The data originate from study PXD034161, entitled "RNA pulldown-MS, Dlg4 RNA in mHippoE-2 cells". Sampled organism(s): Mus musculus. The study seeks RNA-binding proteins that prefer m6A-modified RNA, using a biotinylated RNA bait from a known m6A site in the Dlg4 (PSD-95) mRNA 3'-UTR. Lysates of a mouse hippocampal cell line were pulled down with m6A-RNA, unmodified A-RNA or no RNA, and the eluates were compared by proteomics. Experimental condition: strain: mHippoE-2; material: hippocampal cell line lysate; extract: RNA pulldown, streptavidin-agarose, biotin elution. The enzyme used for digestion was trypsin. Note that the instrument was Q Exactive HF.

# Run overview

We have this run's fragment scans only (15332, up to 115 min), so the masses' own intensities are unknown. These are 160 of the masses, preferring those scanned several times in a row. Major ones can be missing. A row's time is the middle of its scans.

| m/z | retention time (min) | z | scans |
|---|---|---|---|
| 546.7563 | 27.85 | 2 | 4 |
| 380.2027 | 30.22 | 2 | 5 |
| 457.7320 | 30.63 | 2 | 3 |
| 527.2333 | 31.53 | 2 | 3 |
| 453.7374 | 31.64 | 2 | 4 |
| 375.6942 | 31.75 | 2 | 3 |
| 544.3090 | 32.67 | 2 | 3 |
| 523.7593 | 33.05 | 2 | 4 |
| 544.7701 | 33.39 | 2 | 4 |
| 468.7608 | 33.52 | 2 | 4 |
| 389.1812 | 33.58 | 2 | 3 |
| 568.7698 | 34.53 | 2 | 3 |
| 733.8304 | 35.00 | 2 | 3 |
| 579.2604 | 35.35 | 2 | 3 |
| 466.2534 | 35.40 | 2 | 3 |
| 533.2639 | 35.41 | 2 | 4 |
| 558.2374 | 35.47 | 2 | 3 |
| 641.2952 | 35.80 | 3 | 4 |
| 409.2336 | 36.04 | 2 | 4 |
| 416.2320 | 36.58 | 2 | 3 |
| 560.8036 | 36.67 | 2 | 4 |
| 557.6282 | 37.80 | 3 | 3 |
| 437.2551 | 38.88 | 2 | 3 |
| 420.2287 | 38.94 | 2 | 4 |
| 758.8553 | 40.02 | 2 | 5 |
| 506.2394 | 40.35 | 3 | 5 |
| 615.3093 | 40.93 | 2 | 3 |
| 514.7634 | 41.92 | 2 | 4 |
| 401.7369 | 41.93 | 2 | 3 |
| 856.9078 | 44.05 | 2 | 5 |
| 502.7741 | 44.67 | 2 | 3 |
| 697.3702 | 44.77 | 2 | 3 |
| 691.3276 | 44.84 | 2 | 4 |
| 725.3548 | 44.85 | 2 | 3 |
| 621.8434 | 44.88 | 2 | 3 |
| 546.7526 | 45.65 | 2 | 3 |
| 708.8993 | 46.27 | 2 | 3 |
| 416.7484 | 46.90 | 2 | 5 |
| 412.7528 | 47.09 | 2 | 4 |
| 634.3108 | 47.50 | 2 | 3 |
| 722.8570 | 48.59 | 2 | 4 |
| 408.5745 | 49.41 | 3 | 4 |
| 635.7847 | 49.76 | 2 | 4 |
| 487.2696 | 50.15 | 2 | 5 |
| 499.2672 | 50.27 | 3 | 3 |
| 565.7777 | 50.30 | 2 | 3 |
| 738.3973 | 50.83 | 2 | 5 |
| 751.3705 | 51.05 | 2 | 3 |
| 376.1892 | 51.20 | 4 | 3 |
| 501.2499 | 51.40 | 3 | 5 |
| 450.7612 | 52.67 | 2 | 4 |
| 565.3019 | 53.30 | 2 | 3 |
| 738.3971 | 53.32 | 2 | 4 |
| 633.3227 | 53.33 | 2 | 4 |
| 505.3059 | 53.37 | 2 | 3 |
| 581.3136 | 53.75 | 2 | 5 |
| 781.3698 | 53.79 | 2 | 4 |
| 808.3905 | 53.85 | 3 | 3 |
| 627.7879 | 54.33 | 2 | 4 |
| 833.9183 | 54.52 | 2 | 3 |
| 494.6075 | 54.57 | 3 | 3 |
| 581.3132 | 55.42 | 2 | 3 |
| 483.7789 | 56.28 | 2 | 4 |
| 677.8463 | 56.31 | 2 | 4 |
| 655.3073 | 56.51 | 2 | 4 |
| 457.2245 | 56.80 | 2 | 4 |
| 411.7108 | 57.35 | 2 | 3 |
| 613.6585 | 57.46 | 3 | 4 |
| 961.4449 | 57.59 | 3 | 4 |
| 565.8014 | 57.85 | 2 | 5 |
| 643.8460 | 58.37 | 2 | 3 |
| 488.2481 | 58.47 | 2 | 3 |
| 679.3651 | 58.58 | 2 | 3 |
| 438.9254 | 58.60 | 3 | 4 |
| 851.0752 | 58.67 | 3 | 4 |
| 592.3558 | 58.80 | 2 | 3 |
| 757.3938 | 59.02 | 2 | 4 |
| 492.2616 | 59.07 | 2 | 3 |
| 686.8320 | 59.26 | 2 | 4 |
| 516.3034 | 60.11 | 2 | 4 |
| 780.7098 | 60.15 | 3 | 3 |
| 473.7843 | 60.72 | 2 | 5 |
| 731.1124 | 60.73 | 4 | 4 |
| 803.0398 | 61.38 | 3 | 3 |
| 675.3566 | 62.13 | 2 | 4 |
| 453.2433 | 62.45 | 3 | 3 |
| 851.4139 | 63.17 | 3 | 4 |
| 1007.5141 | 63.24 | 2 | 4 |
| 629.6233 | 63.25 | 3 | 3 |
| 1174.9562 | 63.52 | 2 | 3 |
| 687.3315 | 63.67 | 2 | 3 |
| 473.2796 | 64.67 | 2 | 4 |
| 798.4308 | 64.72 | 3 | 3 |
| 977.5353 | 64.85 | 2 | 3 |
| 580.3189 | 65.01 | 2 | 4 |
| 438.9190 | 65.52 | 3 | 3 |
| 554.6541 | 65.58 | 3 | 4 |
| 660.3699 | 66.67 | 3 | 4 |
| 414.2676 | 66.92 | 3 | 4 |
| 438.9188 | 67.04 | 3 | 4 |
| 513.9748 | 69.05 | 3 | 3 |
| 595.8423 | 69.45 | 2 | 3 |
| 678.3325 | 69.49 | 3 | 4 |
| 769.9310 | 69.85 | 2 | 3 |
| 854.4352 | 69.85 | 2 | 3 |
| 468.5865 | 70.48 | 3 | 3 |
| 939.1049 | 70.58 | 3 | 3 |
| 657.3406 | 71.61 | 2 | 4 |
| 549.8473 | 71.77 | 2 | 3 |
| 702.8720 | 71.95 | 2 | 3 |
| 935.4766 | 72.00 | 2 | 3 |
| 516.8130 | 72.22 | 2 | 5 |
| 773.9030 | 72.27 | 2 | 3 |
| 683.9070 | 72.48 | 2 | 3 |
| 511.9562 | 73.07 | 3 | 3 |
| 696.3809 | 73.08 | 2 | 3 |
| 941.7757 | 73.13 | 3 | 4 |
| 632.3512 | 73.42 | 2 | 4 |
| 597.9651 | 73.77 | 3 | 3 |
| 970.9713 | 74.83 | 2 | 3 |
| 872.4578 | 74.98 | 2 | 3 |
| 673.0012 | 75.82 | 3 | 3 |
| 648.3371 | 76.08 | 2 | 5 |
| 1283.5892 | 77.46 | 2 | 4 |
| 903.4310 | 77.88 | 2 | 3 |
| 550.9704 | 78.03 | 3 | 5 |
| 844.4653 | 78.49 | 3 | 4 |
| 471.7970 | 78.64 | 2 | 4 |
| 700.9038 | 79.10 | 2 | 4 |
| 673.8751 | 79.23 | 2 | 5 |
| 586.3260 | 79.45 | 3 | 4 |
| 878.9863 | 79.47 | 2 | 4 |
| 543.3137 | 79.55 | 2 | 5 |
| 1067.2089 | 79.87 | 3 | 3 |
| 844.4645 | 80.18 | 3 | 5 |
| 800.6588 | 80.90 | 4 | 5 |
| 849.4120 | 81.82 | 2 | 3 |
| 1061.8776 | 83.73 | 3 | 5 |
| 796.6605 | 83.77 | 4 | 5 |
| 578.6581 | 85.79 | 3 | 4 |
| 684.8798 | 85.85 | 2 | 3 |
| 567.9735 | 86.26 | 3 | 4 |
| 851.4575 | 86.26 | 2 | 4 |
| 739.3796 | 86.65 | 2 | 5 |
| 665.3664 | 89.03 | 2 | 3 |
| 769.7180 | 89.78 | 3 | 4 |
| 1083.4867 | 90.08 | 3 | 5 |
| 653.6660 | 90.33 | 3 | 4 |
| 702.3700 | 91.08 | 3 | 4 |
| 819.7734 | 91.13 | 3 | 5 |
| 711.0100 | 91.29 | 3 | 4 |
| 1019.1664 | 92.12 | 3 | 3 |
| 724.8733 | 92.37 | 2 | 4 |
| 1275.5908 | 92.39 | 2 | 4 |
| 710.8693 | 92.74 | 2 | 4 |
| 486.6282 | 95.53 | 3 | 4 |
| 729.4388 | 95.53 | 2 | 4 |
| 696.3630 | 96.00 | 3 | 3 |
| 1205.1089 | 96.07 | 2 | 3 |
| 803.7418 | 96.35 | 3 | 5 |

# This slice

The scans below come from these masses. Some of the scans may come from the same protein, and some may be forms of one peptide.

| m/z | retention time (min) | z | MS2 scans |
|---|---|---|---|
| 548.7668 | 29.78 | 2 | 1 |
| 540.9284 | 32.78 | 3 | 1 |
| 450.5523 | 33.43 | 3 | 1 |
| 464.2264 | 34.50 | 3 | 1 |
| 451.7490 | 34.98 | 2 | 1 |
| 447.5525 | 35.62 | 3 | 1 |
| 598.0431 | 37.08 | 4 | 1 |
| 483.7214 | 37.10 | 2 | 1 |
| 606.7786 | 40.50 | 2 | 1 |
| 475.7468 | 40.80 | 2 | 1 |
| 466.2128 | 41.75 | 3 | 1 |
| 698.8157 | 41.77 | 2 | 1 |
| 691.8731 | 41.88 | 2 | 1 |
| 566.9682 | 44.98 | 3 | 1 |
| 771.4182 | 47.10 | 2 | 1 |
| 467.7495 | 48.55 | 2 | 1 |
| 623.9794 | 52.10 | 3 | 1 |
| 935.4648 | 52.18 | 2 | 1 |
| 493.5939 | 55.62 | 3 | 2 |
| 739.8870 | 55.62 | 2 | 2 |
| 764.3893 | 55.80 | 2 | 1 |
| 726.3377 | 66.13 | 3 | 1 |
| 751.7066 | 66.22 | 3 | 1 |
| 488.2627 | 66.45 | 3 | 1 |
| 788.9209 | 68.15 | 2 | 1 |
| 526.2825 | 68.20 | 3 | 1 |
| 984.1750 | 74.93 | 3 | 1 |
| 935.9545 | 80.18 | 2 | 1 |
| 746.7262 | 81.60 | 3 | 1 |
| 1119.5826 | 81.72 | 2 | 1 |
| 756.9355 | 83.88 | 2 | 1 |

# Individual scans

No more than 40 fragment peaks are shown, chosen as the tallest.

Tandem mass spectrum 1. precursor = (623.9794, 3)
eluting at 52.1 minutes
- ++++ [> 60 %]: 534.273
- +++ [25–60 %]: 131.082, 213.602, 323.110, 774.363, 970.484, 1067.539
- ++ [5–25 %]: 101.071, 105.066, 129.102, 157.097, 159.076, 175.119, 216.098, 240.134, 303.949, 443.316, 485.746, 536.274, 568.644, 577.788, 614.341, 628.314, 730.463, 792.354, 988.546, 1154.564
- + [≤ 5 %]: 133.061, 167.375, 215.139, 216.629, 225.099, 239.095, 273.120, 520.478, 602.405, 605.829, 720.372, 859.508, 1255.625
Ion assignments:
mz,ion
101.07,imm Q
131.08,a2
159.08,b2
175.12,y1
215.14,internal-LT
216.10,internal-SQ
273.12,internal-SQG
485.75,y8 2+
534.27,y9 2+
577.79,y10 2+
628.31,y11 2+
720.37,y13 2+
774.36,y6
970.48,y8
1067.54,y9
1154.56,y10
1255.63,y11
Call: SASQGALTSPPVSFNNHR, fairly high
Protein: Rho GTPase-activating protein 21 (Arhgap21, Q6DFV3)

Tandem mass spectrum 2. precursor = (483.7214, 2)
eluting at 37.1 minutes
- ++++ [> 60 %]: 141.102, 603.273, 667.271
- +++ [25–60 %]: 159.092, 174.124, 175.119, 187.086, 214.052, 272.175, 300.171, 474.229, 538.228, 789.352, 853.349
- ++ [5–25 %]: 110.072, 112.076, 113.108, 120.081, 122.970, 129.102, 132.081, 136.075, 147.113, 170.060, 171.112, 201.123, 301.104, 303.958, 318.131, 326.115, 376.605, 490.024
Ion assignments:
mz,ion
159.09,imm W
175.12,y1
272.18,a2
300.17,b2
474.23,y4-CH4SO
538.23,y4
603.27,y5-CH4SO
667.27,y5
789.35,y6-CH4SO
853.35,y6
Call: LWESM[Oxidation]ER, high
Protein: Pleckstrin homology-like domain family B member 1 (Phldb1, Q6PDH0)

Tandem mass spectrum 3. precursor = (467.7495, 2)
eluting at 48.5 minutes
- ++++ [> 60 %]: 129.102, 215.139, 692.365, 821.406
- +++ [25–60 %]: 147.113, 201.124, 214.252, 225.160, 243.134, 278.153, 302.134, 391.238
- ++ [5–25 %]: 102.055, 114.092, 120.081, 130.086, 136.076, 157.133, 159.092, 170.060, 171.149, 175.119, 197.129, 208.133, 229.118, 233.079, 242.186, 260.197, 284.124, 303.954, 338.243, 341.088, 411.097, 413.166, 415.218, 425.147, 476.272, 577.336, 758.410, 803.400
Ion assignments:
mz,ion
102.06,imm E
129.10,y1-H2O
130.09,y1-NH3
147.11,y1
215.14,a2
243.13,b2
278.15,y2
284.12,internal-DSV-H2O
302.13,internal-DSV
391.24,y3
415.22,internal-DSVL
577.34,y5
692.37,y6
803.40,y7-H2O
821.41,y7
Call: LEDSVLMK, high
Protein: Rho GTPase-activating protein 21 (Arhgap21, Q6DFV3)

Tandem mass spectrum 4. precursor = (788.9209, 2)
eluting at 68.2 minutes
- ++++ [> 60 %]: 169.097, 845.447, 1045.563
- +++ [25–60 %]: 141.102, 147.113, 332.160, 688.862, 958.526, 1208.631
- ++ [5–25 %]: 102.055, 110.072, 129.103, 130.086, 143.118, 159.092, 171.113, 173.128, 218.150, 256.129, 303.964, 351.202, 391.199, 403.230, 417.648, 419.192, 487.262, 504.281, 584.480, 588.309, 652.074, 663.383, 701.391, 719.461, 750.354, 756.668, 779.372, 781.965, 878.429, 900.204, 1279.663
Ion assignments:
mz,ion
141.10,internal-PA-CO
143.12,internal-LG-CO
169.10,internal-PA
171.11,internal-LG
173.13,a2
256.13,internal-SPA
332.16,internal-PAY
351.20,b4-H2O
419.19,internal-SPAY
487.26,y5
588.31,y6
688.86,y14 2+
701.39,y7
845.45,y9
958.53,y10
1045.56,y11
1208.63,y12
1279.66,y13
Call: LSPAYSLGSLTGASPR, high
Protein: Pleckstrin homology-like domain family B member 1 (Phldb1, Q6PDH0)

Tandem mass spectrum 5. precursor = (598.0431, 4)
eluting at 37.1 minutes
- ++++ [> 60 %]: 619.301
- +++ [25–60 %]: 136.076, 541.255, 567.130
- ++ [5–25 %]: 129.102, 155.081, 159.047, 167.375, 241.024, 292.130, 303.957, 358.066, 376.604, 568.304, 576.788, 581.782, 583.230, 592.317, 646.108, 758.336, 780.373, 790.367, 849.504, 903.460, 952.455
Ion assignments:
mz,ion
129.10,y1-H2O
541.26,b9 2+
576.79,y11 2+
581.78,b10-H2O 2+
619.30,b11 2+
758.34,y7
Call: RQLSHDQESVGPPSLDGQHSSK, low
Protein: Rho GTPase-activating protein 21 (Arhgap21, Q6DFV3), if the peptide is right

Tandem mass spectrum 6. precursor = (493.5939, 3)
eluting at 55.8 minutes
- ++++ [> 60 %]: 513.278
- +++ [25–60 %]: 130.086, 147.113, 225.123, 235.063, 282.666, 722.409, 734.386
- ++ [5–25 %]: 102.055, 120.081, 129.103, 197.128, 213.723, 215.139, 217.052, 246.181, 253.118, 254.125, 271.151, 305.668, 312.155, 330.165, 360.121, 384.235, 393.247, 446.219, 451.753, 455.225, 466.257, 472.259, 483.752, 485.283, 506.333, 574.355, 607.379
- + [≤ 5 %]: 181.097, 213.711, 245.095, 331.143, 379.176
Ion assignments:
mz,ion
102.06,imm E
120.08,imm F
129.10,y1-H2O
130.09,y1-NH3
147.11,y1
197.13,y3 2+
215.14,internal-TI
245.10,internal-PM[Oxidation]
246.18,y2
254.13,b2-NH3
271.15,b2
305.67,b5 2+
312.16,internal-DTI-H2O
330.17,internal-DTI
360.12,internal-PM[Oxidation]D
384.24,b3
393.25,y3
451.75,y8-CH4SO 2+
472.26,p-CH4SO 3+
483.75,y8 2+
485.28,a4
506.33,y4
513.28,b4
607.38,y5
722.41,y6
Call: NRLEPM[Oxidation]DTIFVK, high
Protein: Rho GTPase-activating protein 21 (Arhgap21, Q6DFV3)

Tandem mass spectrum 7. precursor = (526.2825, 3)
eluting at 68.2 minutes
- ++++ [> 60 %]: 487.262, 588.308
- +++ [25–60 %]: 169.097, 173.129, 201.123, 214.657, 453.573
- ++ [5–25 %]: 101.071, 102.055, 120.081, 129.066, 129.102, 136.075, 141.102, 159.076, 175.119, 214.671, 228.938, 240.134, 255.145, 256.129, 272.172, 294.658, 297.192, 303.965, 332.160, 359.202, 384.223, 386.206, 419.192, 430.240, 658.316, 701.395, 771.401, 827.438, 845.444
The same neutral mass as scan 4, in a different charge state and at about the same time. The peaks in common include scan 4's y5, y6, y7 and y9.
Ion assignments:
mz,ion
101.07,internal-GA-CO
129.07,internal-GA
136.08,imm Y
141.10,internal-PA-CO
159.08,internal-TG
169.10,internal-PA
173.13,a2
175.12,y1
201.12,b2
255.15,y2-NH3
256.13,internal-SPA
272.17,y2
294.66,y6 2+
332.16,internal-PAY
359.20,y3
386.21,y8-NH3 2+
419.19,internal-SPAY
430.24,y4
487.26,y5
588.31,y6
701.40,y7
771.40,b8-H2O
827.44,y9-H2O
845.44,y9
Call: LSPAYSLGSLTGASPR, high
Protein: Pleckstrin homology-like domain family B member 1 (Phldb1, Q6PDH0)

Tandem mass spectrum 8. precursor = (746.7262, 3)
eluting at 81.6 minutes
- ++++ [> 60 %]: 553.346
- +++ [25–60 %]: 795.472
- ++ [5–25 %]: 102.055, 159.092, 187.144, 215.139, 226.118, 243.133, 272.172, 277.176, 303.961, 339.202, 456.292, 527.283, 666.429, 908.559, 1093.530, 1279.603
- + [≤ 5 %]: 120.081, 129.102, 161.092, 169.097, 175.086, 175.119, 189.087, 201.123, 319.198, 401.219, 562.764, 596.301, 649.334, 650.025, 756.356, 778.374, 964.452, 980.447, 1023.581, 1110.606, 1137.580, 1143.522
Ion assignments:
mz,ion
102.06,imm E
161.09,a2
169.10,internal-PA
175.12,y1
189.09,b2
201.12,internal-LS
215.14,internal-LE-CO
226.12,internal-PQ
243.13,internal-LE
272.17,y2
277.18,y5 2+
339.20,internal-PQL
456.29,y4
527.28,b5
553.35,y5
596.30,b6-H2O
666.43,y6
795.47,y7
908.56,y8
1023.58,y9
1110.61,y10
Call: TSPQLSENLGTSDLELPAIPR, high
Protein: Rho GTPase-activating protein 21 (Arhgap21, Q6DFV3)

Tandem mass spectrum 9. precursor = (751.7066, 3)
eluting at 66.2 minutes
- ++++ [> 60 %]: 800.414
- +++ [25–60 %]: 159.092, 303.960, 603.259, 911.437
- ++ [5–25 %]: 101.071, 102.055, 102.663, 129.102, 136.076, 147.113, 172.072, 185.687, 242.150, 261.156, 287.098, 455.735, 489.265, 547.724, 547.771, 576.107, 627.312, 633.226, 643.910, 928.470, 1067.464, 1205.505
Ion assignments:
mz,ion
101.07,imm Q
102.06,imm E
129.10,y1-H2O
147.11,y1
172.07,b2
242.15,internal-LQ
261.16,y2
287.10,b3
455.74,y8-H2O 2+
489.27,y4
627.31,b6
800.41,y7
911.44,y8-NH3
928.47,y8
1067.46,b10-NH3
Call: NGDINLQEAEIQQPDVLDNK, fairly high
Protein: Rho GTPase-activating protein 21 (Arhgap21, Q6DFV3)

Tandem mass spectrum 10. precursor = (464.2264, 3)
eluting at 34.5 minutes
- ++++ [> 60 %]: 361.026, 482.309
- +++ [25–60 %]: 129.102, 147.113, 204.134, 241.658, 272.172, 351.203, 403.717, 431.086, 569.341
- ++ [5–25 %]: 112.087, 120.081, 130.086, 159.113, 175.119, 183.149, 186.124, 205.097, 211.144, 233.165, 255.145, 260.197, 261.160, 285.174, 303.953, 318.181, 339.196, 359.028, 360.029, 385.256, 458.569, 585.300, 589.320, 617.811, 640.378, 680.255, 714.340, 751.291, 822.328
Ion assignments:
mz,ion
112.09,imm R-NH3
175.12,y1
241.66,y4 2+
255.15,y2-NH3
272.17,y2
285.17,y5 2+
385.26,y3
482.31,y4
569.34,y5
640.38,y6
680.26,b6
751.29,b7
822.33,b8
Call: SKM[Oxidation]DSDAASPLPR, high
Protein: Pleckstrin homology-like domain family B member 1 (Phldb1, Q6PDH0)

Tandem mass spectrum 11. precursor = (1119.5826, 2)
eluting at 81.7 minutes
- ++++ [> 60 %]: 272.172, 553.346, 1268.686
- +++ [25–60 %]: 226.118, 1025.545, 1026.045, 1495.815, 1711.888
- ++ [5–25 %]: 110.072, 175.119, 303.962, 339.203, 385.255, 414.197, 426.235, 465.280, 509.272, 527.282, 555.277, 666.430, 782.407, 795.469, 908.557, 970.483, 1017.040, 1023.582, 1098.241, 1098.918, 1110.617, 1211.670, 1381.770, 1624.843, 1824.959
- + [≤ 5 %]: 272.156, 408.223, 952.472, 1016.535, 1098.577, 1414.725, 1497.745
The same neutral mass as scan 8, in a different charge state and at about the same time. Shared peaks include that scan's y1, y2, y5, y6, y7, y8, y9 and y10.
Ion assignments:
mz,ion
175.12,y1
226.12,internal-PQ
272.17,y2
339.20,internal-PQL
385.26,y3
414.20,b4
426.24,internal-SPQL
509.27,b5-H2O
527.28,b5
553.35,y5
555.28,internal-PQLSE
666.43,y6
795.47,y7
908.56,y8
952.47,b9-H2O
970.48,b9
1016.54,y19-H2O 2+
1017.04,y19-NH3 2+
1023.58,y9
1025.55,y19 2+
1026.05,y19 2+ isotope
1110.62,y10
1211.67,y11
1268.69,y12
1381.77,y13
1495.82,y14
1624.84,y15
1711.89,y16
1824.96,y17
Call: TSPQLSENLGTSDLELPAIPR, high
Protein: Rho GTPase-activating protein 21 (Arhgap21, Q6DFV3)

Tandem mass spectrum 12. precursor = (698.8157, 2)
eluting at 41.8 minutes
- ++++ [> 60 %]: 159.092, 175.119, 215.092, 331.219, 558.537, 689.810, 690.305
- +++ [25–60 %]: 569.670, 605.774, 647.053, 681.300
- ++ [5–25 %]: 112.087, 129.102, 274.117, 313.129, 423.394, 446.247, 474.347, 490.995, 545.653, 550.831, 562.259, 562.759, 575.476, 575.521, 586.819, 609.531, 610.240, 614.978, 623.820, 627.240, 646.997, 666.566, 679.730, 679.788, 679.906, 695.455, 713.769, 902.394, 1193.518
Ion assignments:
mz,ion
112.09,imm R-NH3
159.09,imm W
175.12,y1
274.12,b2
313.13,b3-H2O
331.22,y2
446.25,y3
562.26,y9 2+
562.76,y9 2+ isotope
605.77,y10 2+
689.81,p-H2O 2+
690.31,p-NH3 2+
902.39,y7-NH3
1193.52,y10-NH3
Call: WSGFTEQDDRR, high
Protein: Rho GTPase-activating protein 21 (Arhgap21, Q6DFV3)

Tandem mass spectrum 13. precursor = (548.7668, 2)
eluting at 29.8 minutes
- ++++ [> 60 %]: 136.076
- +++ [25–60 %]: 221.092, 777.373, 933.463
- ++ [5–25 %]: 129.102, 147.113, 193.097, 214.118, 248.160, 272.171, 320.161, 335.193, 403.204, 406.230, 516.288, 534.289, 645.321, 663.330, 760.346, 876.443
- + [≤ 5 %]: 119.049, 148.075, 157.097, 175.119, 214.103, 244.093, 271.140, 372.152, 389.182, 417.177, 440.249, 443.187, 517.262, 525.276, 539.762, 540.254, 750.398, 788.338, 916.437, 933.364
Ion assignments:
mz,ion
129.10,y1-H2O
136.08,imm Y
147.11,y1
157.10,internal-GV
193.10,a2
214.12,internal-VN
221.09,b2
244.09,internal-NE
248.16,y2
271.14,internal-GVN
320.16,b3
335.19,y3
372.15,internal-NEQ
406.23,y4
417.18,b4-NH3
443.19,internal-NEQA
517.26,y5-NH3
534.29,y5
539.76,p-H2O 2+
540.25,p-NH3 2+
645.32,y6-H2O
663.33,y6
760.35,y7-NH3
777.37,y7
876.44,y8
916.44,y9-NH3
933.46,y9
Call: YGVNEQASTK, high
Protein: Rho GTPase-activating protein 21 (Arhgap21, Q6DFV3)

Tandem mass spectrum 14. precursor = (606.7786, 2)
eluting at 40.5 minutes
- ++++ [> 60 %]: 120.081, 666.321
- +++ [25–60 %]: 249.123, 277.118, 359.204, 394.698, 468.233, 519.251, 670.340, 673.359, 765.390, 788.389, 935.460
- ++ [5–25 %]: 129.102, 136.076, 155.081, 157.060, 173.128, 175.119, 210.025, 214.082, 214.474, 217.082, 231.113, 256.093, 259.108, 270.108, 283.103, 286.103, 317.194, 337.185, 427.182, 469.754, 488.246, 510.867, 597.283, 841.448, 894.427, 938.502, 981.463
Ion assignments:
mz,ion
120.08,imm F
175.12,y1
214.08,b3-H2O
317.19,y3
519.25,y5
666.32,y6
765.39,y7
894.43,y8
981.46,y9
Call: GSSSEVFSDAAR, high
Protein: Rho GTPase-activating protein 21 (Arhgap21, Q6DFV3)

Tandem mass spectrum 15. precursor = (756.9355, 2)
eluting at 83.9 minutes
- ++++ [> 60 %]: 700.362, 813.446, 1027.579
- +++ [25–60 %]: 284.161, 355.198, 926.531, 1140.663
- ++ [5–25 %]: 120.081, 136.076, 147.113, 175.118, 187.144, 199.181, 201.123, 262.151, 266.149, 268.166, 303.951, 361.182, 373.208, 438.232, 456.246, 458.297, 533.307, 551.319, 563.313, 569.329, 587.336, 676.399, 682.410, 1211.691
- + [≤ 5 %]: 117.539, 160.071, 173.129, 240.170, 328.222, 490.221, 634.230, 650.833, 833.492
Ion assignments:
mz,ion
173.13,a2
175.12,y1
201.12,b2
284.16,b3-H2O
328.22,internal-ITL
355.20,b4-H2O
361.18,y3
373.21,b4
490.22,y4
569.33,b6-H2O
587.34,b6
682.41,b7-H2O
700.36,y6
813.45,y7
926.53,y8
1027.58,y9
1140.66,y10
1211.69,y11
Call: LSTAITLLPLEEGR, high
Protein: Pleckstrin homology-like domain family B member 1 (Phldb1, Q6PDH0)

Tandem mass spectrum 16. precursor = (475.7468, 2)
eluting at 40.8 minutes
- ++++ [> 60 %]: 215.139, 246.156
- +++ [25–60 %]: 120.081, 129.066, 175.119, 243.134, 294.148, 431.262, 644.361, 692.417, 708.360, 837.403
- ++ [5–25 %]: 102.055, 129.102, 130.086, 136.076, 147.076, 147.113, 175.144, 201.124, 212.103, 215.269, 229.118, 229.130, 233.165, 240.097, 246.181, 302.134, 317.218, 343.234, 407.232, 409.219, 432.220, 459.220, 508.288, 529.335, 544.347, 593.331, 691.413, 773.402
Against scan 3, the neutral mass is about 15.99 Da heavier. The peaks in common include that scan's b2 and y1. Shifted by that mass: that scan's y2 to 294.15, y3 to 407.23, y5 to 593.33, y6 to 708.36, y7 to 837.40.
Ion assignments:
mz,ion
102.06,imm E
129.10,y1-H2O
130.09,y1-NH3
147.11,y1
215.14,a2
243.13,b2
294.15,y2
302.13,internal-DSV
343.23,y3-CH4SO
407.23,y3
529.34,y5-CH4SO
593.33,y5
644.36,y6-CH4SO
708.36,y6
773.40,y7-CH4SO
837.40,y7
Call: LEDSVLM[Oxidation]K, high
Protein: Rho GTPase-activating protein 21 (Arhgap21, Q6DFV3)

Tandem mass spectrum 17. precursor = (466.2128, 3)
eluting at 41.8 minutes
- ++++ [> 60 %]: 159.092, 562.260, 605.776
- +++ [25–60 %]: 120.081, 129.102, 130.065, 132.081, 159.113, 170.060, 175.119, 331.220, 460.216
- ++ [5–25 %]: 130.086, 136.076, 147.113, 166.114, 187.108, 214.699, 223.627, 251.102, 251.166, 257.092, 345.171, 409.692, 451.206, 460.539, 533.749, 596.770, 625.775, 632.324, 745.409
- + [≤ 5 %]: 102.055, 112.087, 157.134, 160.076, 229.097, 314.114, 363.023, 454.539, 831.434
The same neutral mass as scan 12, at another charge and at about the same time. Shared peaks include that scan's y1, y2, y9 2+ and y10 2+.
Ion assignments:
mz,ion
102.06,imm E
112.09,imm R-NH3
120.08,imm F
159.09,imm W
166.11,y2 2+
175.12,y1
223.63,y3 2+
331.22,y2
345.17,y5 2+
409.69,y6 2+
451.21,y7-H2O 2+
460.22,y7 2+
460.54,p-NH3 3+
533.75,y8 2+
562.26,y9 2+
596.77,y10-H2O 2+
605.78,y10 2+
Call: WSGFTEQDDRR, high
Protein: Rho GTPase-activating protein 21 (Arhgap21, Q6DFV3)

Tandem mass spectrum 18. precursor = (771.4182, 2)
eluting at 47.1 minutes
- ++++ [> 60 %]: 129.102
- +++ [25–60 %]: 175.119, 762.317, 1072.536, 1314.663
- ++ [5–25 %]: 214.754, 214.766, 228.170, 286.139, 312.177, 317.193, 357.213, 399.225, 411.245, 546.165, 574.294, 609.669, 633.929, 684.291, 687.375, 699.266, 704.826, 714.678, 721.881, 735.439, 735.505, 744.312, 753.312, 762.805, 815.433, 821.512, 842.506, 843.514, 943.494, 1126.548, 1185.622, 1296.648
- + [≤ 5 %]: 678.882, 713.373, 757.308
Ion assignments:
mz,ion
175.12,y1
228.17,b2
317.19,y3
357.21,b3
574.29,y5
687.38,y6
713.37,y12-NH3 2+
721.88,y12 2+
815.43,y7
943.49,y8
1072.54,y9
1185.62,y10
1296.65,y11-H2O
1314.66,y11
Call: VKELEQQLQEAAR, high
Protein: Pleckstrin homology-like domain family B member 1 (Phldb1, Q6PDH0)

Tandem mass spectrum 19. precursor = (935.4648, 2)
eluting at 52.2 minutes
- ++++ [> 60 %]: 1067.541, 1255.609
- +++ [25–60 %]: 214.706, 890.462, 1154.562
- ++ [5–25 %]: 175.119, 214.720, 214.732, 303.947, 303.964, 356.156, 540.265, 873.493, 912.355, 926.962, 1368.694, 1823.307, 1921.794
The same neutral mass as scan 1, at another charge and at about the same time. Recurring here: that scan's y1, y9, y10 and y11.
Ion assignments:
mz,ion
175.12,y1
356.16,b4-H2O
540.27,y4
926.96,p-NH3 2+
1067.54,y9
1154.56,y10
1255.61,y11
1368.69,y12
Call: SASQGALTSPPVSFNNHR, fairly high
Protein: Rho GTPase-activating protein 21 (Arhgap21, Q6DFV3)

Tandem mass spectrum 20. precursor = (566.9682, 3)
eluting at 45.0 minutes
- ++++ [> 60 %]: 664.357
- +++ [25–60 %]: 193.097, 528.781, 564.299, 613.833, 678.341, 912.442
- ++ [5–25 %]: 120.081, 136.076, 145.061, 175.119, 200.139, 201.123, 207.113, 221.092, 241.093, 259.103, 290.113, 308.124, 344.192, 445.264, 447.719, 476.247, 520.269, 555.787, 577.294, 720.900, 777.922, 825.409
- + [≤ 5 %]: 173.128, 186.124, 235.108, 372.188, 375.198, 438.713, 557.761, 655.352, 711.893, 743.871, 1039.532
Ion assignments:
mz,ion
145.06,b2
173.13,internal-TV-CO
175.12,y1
201.12,internal-TV
241.09,b3-H2O
259.10,b3
344.19,a4
372.19,b4
445.26,y3
520.27,y9-NH3 2+
528.78,y9 2+
555.79,y10-NH3 2+
564.30,y10 2+
613.83,y11 2+
655.35,y12-H2O 2+
664.36,y12 2+
711.89,y13-H2O 2+
720.90,y13 2+
777.92,y14 2+
1039.53,y9-NH3
Call: GSNLTVAPVVNSDNRR, high
Protein: Rho GTPase-activating protein 21 (Arhgap21, Q6DFV3)
Apparently also in the isolation window: GYSFTTTAER, 2+, precursor 566.77. Ions: b2 221.09, b3 308.12, y3 375.20, y4 476.25, y5 577.29, y6 678.34, y7 825.41, y8 912.44

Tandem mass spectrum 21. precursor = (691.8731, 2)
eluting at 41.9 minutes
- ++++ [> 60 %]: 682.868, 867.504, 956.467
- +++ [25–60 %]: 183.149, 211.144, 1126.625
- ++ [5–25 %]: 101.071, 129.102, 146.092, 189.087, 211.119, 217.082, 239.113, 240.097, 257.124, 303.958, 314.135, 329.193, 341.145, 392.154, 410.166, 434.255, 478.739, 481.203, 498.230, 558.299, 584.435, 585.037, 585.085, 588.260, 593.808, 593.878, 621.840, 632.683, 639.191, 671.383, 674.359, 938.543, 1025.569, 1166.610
Ion assignments:
mz,ion
101.07,a1
189.09,internal-TS
239.11,b2-H2O
240.10,b2-NH3
257.12,b2
329.19,y3
341.15,b3-NH3
434.26,y8 2+
498.23,b5-H2O
558.30,y5
671.38,y6
682.87,p-H2O 2+
867.50,y8
938.54,y9
1025.57,y10
1126.63,y11
Call: QQTSAPVLTQPGR, high
Protein: Rho GTPase-activating protein 21 (Arhgap21, Q6DFV3)

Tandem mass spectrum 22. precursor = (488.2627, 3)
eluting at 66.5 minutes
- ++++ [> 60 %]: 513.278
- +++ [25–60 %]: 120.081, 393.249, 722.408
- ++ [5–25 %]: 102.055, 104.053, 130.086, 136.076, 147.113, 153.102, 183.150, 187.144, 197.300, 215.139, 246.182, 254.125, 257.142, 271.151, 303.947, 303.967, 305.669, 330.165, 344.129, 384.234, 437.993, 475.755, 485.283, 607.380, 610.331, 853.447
Compared with scan 6, the neutral mass is about 15.99 Da lighter. Recurring here: scan 6's b3, b4, b5 2+, y1, y2, y3, y5 and y6. Moved by the same mass, divided by the ion's charge: scan 6's y8 2+ to 475.76.
Ion assignments:
mz,ion
102.06,imm E
104.05,imm M
120.08,imm F
130.09,y1-NH3
147.11,y1
187.14,internal-TI-CO
215.14,internal-TI
246.18,y2
254.13,b2-NH3
257.14,b4 2+
271.15,b2
305.67,b5 2+
330.17,internal-DTI
344.13,internal-PMD
384.23,b3
393.25,y3
475.76,y8 2+
485.28,a4
513.28,b4
607.38,y5
610.33,b5
722.41,y6
853.45,y7
Call: NRLEPMDTIFVK, high
Protein: Rho GTPase-activating protein 21 (Arhgap21, Q6DFV3)

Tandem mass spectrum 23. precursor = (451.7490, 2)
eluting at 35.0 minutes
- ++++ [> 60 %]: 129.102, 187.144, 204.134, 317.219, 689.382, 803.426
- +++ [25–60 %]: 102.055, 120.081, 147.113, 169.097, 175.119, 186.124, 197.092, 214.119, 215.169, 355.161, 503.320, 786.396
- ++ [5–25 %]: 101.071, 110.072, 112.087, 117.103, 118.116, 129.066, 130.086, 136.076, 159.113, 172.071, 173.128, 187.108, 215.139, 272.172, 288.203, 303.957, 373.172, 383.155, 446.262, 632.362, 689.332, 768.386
Ion assignments:
mz,ion
102.06,imm E
129.10,y1-H2O
130.09,y1-NH3
147.11,y1
172.07,internal-NG
186.12,a2
187.11,y2-NH3
197.09,b2-NH3
204.13,y2
214.12,b2
317.22,y3
373.17,internal-GESV
383.16,b4-NH3
503.32,y5
632.36,y6
689.38,y7
786.40,y8-NH3
803.43,y8
Call: VNGESVIGK, high
Protein: Rho GTPase-activating protein 21 (Arhgap21, Q6DFV3)

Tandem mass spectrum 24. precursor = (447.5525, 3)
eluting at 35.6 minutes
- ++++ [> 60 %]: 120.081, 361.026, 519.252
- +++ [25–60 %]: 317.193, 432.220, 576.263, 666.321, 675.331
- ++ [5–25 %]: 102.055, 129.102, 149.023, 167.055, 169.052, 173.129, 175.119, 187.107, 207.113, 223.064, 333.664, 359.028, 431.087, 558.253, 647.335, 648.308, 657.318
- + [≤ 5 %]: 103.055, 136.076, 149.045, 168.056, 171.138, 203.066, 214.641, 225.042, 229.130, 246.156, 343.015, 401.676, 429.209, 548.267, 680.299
Compared with scan 14, the neutral mass is about 128.09 Da heavier. The peaks in common include that scan's y1, y3, y5 and y6.
Ion assignments:
mz,ion
102.06,imm E
120.08,imm F
175.12,y1
203.07,internal-SD
229.13,y2-NH3
246.16,y2
317.19,y3
333.66,y6 2+
429.21,b5-H2O
432.22,y4
519.25,y5
548.27,a6
558.25,b6-H2O
576.26,b6
647.34,a7
648.31,y6-H2O
657.32,b7-H2O
666.32,y6
675.33,b7
Call: KGSSSEVFSDAAR, high
Protein: Rho GTPase-activating protein 21 (Arhgap21, Q6DFV3)

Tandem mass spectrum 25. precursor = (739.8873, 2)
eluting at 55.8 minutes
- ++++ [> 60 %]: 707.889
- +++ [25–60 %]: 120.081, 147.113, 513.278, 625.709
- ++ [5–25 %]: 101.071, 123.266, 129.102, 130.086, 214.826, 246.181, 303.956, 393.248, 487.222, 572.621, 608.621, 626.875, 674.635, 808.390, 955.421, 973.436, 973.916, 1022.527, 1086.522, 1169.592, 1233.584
Same neutral mass as scan 6, at another charge and at about the same time. Shared peaks include that scan's b4, y1, y2 and y3.
Ion assignments:
mz,ion
120.08,imm F
129.10,y1-H2O
130.09,y1-NH3
147.11,y1
246.18,y2
393.25,y3
487.22,b8 2+
513.28,b4
707.89,p-CH4SO 2+
808.39,b7-CH4SO
955.42,b8-H2O
973.44,b8
1022.53,b9-CH4SO
1086.52,b9
1169.59,b10-CH4SO
1233.58,b10
Call: NRLEPM[Oxidation]DTIFVK, fairly high
Protein: Rho GTPase-activating protein 21 (Arhgap21, Q6DFV3)

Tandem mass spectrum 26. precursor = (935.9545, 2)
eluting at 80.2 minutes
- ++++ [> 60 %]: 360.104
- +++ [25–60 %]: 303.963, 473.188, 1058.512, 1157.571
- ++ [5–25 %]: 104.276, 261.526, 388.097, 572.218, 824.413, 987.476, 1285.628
Ion assignments:
mz,ion
360.10,b3
473.19,b4
824.41,y7
987.48,y8
1058.51,y9
1157.57,y10
1285.63,y11
Call: DEDILQVAYSQDAYLK, fairly high
Protein: Rho GTPase-activating protein 21 (Arhgap21, Q6DFV3)

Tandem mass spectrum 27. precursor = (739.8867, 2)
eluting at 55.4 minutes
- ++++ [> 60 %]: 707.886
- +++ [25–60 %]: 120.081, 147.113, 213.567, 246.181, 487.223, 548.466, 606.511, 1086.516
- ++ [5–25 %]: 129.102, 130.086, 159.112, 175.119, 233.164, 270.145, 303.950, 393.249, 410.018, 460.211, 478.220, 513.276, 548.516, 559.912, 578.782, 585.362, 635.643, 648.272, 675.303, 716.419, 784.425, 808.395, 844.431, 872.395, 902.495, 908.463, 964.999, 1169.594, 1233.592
Same neutral mass as scan 6, at another charge and at about the same time. The peaks in common include scan 6's b4, y1, y2 and y3.
Ion assignments:
mz,ion
120.08,imm F
129.10,y1-H2O
130.09,y1-NH3
147.11,y1
246.18,y2
393.25,y3
478.22,b8-H2O 2+
487.22,b8 2+
513.28,b4
707.89,p-CH4SO 2+
808.40,b7-CH4SO
872.40,b7
902.50,y8-CH4SO
1086.52,b9
1169.59,b10-CH4SO
1233.59,b10
Call: NRLEPM[Oxidation]DTIFVK, high
Protein: Rho GTPase-activating protein 21 (Arhgap21, Q6DFV3)

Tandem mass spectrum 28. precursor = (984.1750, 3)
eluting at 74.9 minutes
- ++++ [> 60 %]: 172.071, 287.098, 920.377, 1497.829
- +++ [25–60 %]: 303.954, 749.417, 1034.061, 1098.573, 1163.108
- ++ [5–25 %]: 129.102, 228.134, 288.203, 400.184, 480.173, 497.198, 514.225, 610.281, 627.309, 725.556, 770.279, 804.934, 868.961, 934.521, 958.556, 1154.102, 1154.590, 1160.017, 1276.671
Against scan 9, the neutral mass is about 697.41 Da heavier. Shared peaks include scan 9's b2, b3 and b6. Moved by the same mass: that scan's y7 to 1497.83 (y13 here).
Ion assignments:
mz,ion
172.07,b2
228.13,internal-IN
287.10,b3
288.20,y2
400.18,b4
497.20,b5-NH3
514.23,b5
610.28,b6-NH3
627.31,b6
749.42,y13 2+
804.93,y14-NH3 2+
868.96,y15-NH3 2+
1034.06,y18 2+
1098.57,y19 2+
1154.10,y20-NH3 2+
1497.83,y13
Call: NGDINLQEAEIQQPDVLDNKESVILR, fairly high
Protein: Rho GTPase-activating protein 21 (Arhgap21, Q6DFV3)

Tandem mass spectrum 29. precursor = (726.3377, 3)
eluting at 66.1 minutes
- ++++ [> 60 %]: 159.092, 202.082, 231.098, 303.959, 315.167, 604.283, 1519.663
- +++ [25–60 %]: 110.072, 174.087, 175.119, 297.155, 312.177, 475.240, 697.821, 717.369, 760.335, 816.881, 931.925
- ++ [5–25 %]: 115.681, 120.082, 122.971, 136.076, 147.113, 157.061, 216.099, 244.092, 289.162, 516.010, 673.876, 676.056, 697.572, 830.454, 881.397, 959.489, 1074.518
Ion assignments:
mz,ion
110.07,imm H
136.08,imm Y
174.09,a2
175.12,y1
202.08,b2
216.10,internal-NE-CO
231.10,internal-TE
244.09,internal-NE
297.16,b3-H2O
312.18,y2
315.17,b3
475.24,y3
604.28,y4
717.37,y5
760.34,y12 2+
816.88,y13 2+
830.45,y6
881.40,y14 2+
931.93,y15 2+
959.49,y7
1074.52,y8
1519.66,y12
Call: NSITEISDNEDELLEYHR, high
Protein: Pleckstrin homology-like domain family B member 1 (Phldb1, Q6PDH0)

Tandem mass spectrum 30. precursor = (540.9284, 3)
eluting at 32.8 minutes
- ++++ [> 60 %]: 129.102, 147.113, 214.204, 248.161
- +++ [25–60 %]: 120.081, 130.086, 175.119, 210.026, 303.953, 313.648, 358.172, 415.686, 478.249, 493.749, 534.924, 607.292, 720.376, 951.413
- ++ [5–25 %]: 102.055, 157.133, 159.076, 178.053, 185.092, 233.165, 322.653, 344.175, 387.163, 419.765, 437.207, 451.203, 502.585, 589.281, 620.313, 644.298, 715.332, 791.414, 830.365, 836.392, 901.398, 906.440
Ion assignments:
mz,ion
102.06,imm E
129.10,y1-H2O
130.09,y1-NH3
147.11,y1
248.16,y2
313.65,b5-H2O 2+
322.65,b5 2+
358.17,b6 2+
387.16,b3
415.69,b7 2+
451.20,b8 2+
478.25,y4
502.59,y13 3+
534.92,p-H2O 3+
589.28,y5-H2O
607.29,y5
644.30,b5
715.33,b6
720.38,y6
791.41,y7
830.37,b7
901.40,b8
906.44,y8
Call: DRDKEADALETETK, high
Protein: Pleckstrin homology-like domain family B member 1 (Phldb1, Q6PDH0)

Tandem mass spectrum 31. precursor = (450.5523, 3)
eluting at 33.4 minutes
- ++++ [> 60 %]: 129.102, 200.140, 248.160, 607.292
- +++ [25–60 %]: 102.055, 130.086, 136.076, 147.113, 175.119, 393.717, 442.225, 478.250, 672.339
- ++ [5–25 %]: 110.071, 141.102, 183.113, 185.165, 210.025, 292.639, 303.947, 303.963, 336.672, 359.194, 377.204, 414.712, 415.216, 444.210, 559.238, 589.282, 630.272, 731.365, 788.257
Against scan 30, the neutral mass is about 271.13 Da lighter. Shared peaks include scan 30's y1, y2, y4 and y5. Moved by the same mass: scan 30's b6 to 444.21 (b4 here), b7 to 559.24 (b5 here), b8 to 630.27 (b6 here).
Ion assignments:
mz,ion
102.06,imm E
129.10,y1-H2O
130.09,y1-NH3
147.11,y1
248.16,y2
359.19,y3-H2O
377.20,y3
415.22,internal-ALET
444.21,b4
478.25,y4
559.24,b5
589.28,y5-H2O
607.29,y5
630.27,b6
Call: DKEADALETETK, high
Protein: Pleckstrin homology-like domain family B member 1 (Phldb1, Q6PDH0)

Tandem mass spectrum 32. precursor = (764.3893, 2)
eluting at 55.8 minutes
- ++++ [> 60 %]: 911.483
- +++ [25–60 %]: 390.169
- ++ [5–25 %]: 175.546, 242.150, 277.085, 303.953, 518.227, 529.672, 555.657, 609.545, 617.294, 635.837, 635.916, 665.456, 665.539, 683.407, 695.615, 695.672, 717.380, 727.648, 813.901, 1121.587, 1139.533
Ion assignments:
mz,ion
242.15,internal-IQ
277.09,b2
390.17,b3
518.23,b4
617.29,b5
717.38,y7
911.48,y9
1121.59,y11-NH3
Call: M[Oxidation]EIQVPPSPTDVAK, fairly high
Protein: Rho GTPase-activating protein 21 (Arhgap21, Q6DFV3)

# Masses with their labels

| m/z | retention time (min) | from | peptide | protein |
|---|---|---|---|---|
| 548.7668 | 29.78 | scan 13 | YGVNEQASTK | Arhgap21 |
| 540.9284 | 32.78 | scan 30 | DRDKEADALETETK | Phldb1 |
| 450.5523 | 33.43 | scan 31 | DKEADALETETK | Phldb1 |
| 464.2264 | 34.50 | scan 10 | SKM[Oxidation]DSDAASPLPR | Phldb1 |
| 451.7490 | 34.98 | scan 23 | VNGESVIGK | Arhgap21 |
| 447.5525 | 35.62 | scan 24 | KGSSSEVFSDAAR | Arhgap21 |
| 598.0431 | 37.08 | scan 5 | RQLSHDQESVGPPSLDGQHSSK (uncertain) | Arhgap21, if the peptide is right |
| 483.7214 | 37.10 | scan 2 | LWESM[Oxidation]ER | Phldb1 |
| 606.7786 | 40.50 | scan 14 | GSSSEVFSDAAR | Arhgap21 |
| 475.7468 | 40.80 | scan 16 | LEDSVLM[Oxidation]K | Arhgap21 |
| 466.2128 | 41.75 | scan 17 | WSGFTEQDDRR | Arhgap21 |
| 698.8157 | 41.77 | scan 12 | WSGFTEQDDRR | Arhgap21 |
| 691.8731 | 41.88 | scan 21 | QQTSAPVLTQPGR | Arhgap21 |
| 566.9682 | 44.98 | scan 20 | GSNLTVAPVVNSDNRR | Arhgap21 |
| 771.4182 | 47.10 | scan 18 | VKELEQQLQEAAR | Phldb1 |
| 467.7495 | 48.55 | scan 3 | LEDSVLMK | Arhgap21 |
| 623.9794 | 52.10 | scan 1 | SASQGALTSPPVSFNNHR | Arhgap21 |
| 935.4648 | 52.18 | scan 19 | SASQGALTSPPVSFNNHR | Arhgap21 |
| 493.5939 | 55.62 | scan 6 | NRLEPM[Oxidation]DTIFVK | Arhgap21 |
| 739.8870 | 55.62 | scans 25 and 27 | NRLEPM[Oxidation]DTIFVK | Arhgap21 |
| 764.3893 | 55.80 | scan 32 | M[Oxidation]EIQVPPSPTDVAK | Arhgap21 |
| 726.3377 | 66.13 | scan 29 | NSITEISDNEDELLEYHR | Phldb1 |
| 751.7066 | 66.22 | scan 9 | NGDINLQEAEIQQPDVLDNK | Arhgap21 |
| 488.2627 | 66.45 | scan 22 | NRLEPMDTIFVK | Arhgap21 |
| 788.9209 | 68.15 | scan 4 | LSPAYSLGSLTGASPR | Phldb1 |
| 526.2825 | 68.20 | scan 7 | LSPAYSLGSLTGASPR | Phldb1 |
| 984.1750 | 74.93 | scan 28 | NGDINLQEAEIQQPDVLDNKESVILR | Arhgap21 |
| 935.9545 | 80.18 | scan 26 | DEDILQVAYSQDAYLK | Arhgap21 |
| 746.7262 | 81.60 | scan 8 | TSPQLSENLGTSDLELPAIPR | Arhgap21 |
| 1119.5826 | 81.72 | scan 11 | TSPQLSENLGTSDLELPAIPR | Arhgap21 |
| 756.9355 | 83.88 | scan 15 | LSTAITLLPLEEGR | Phldb1 |

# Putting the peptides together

- Scans 1, 3, 6, 8, 9, 11, 12, 13, 14, 16, 17, 19, 20, 21, 22, 23, 24, 25, 26, 27, 28 and 32: 15 peptides of Rho GTPase-activating protein 21 (Arhgap21, Q6DFV3). These scans cover residues 100-111, 133-141, 165-180, 226-238, 242-255, 299-308, 458-465, 470-487, 523-533, 550-565, 686-732 and 916-928 of its 1945 residues. Scan 5 may belong here too.
- Scans 2, 4, 7, 10, 15, 18, 29, 30 and 31: 8 peptides of Pleckstrin homology-like domain family B member 1 (Phldb1, Q6PDH0). These scans cover residues 50-63, 540-555, 579-596, 680-686, 739-751, 795-808 and 968-980 of its 1371 residues.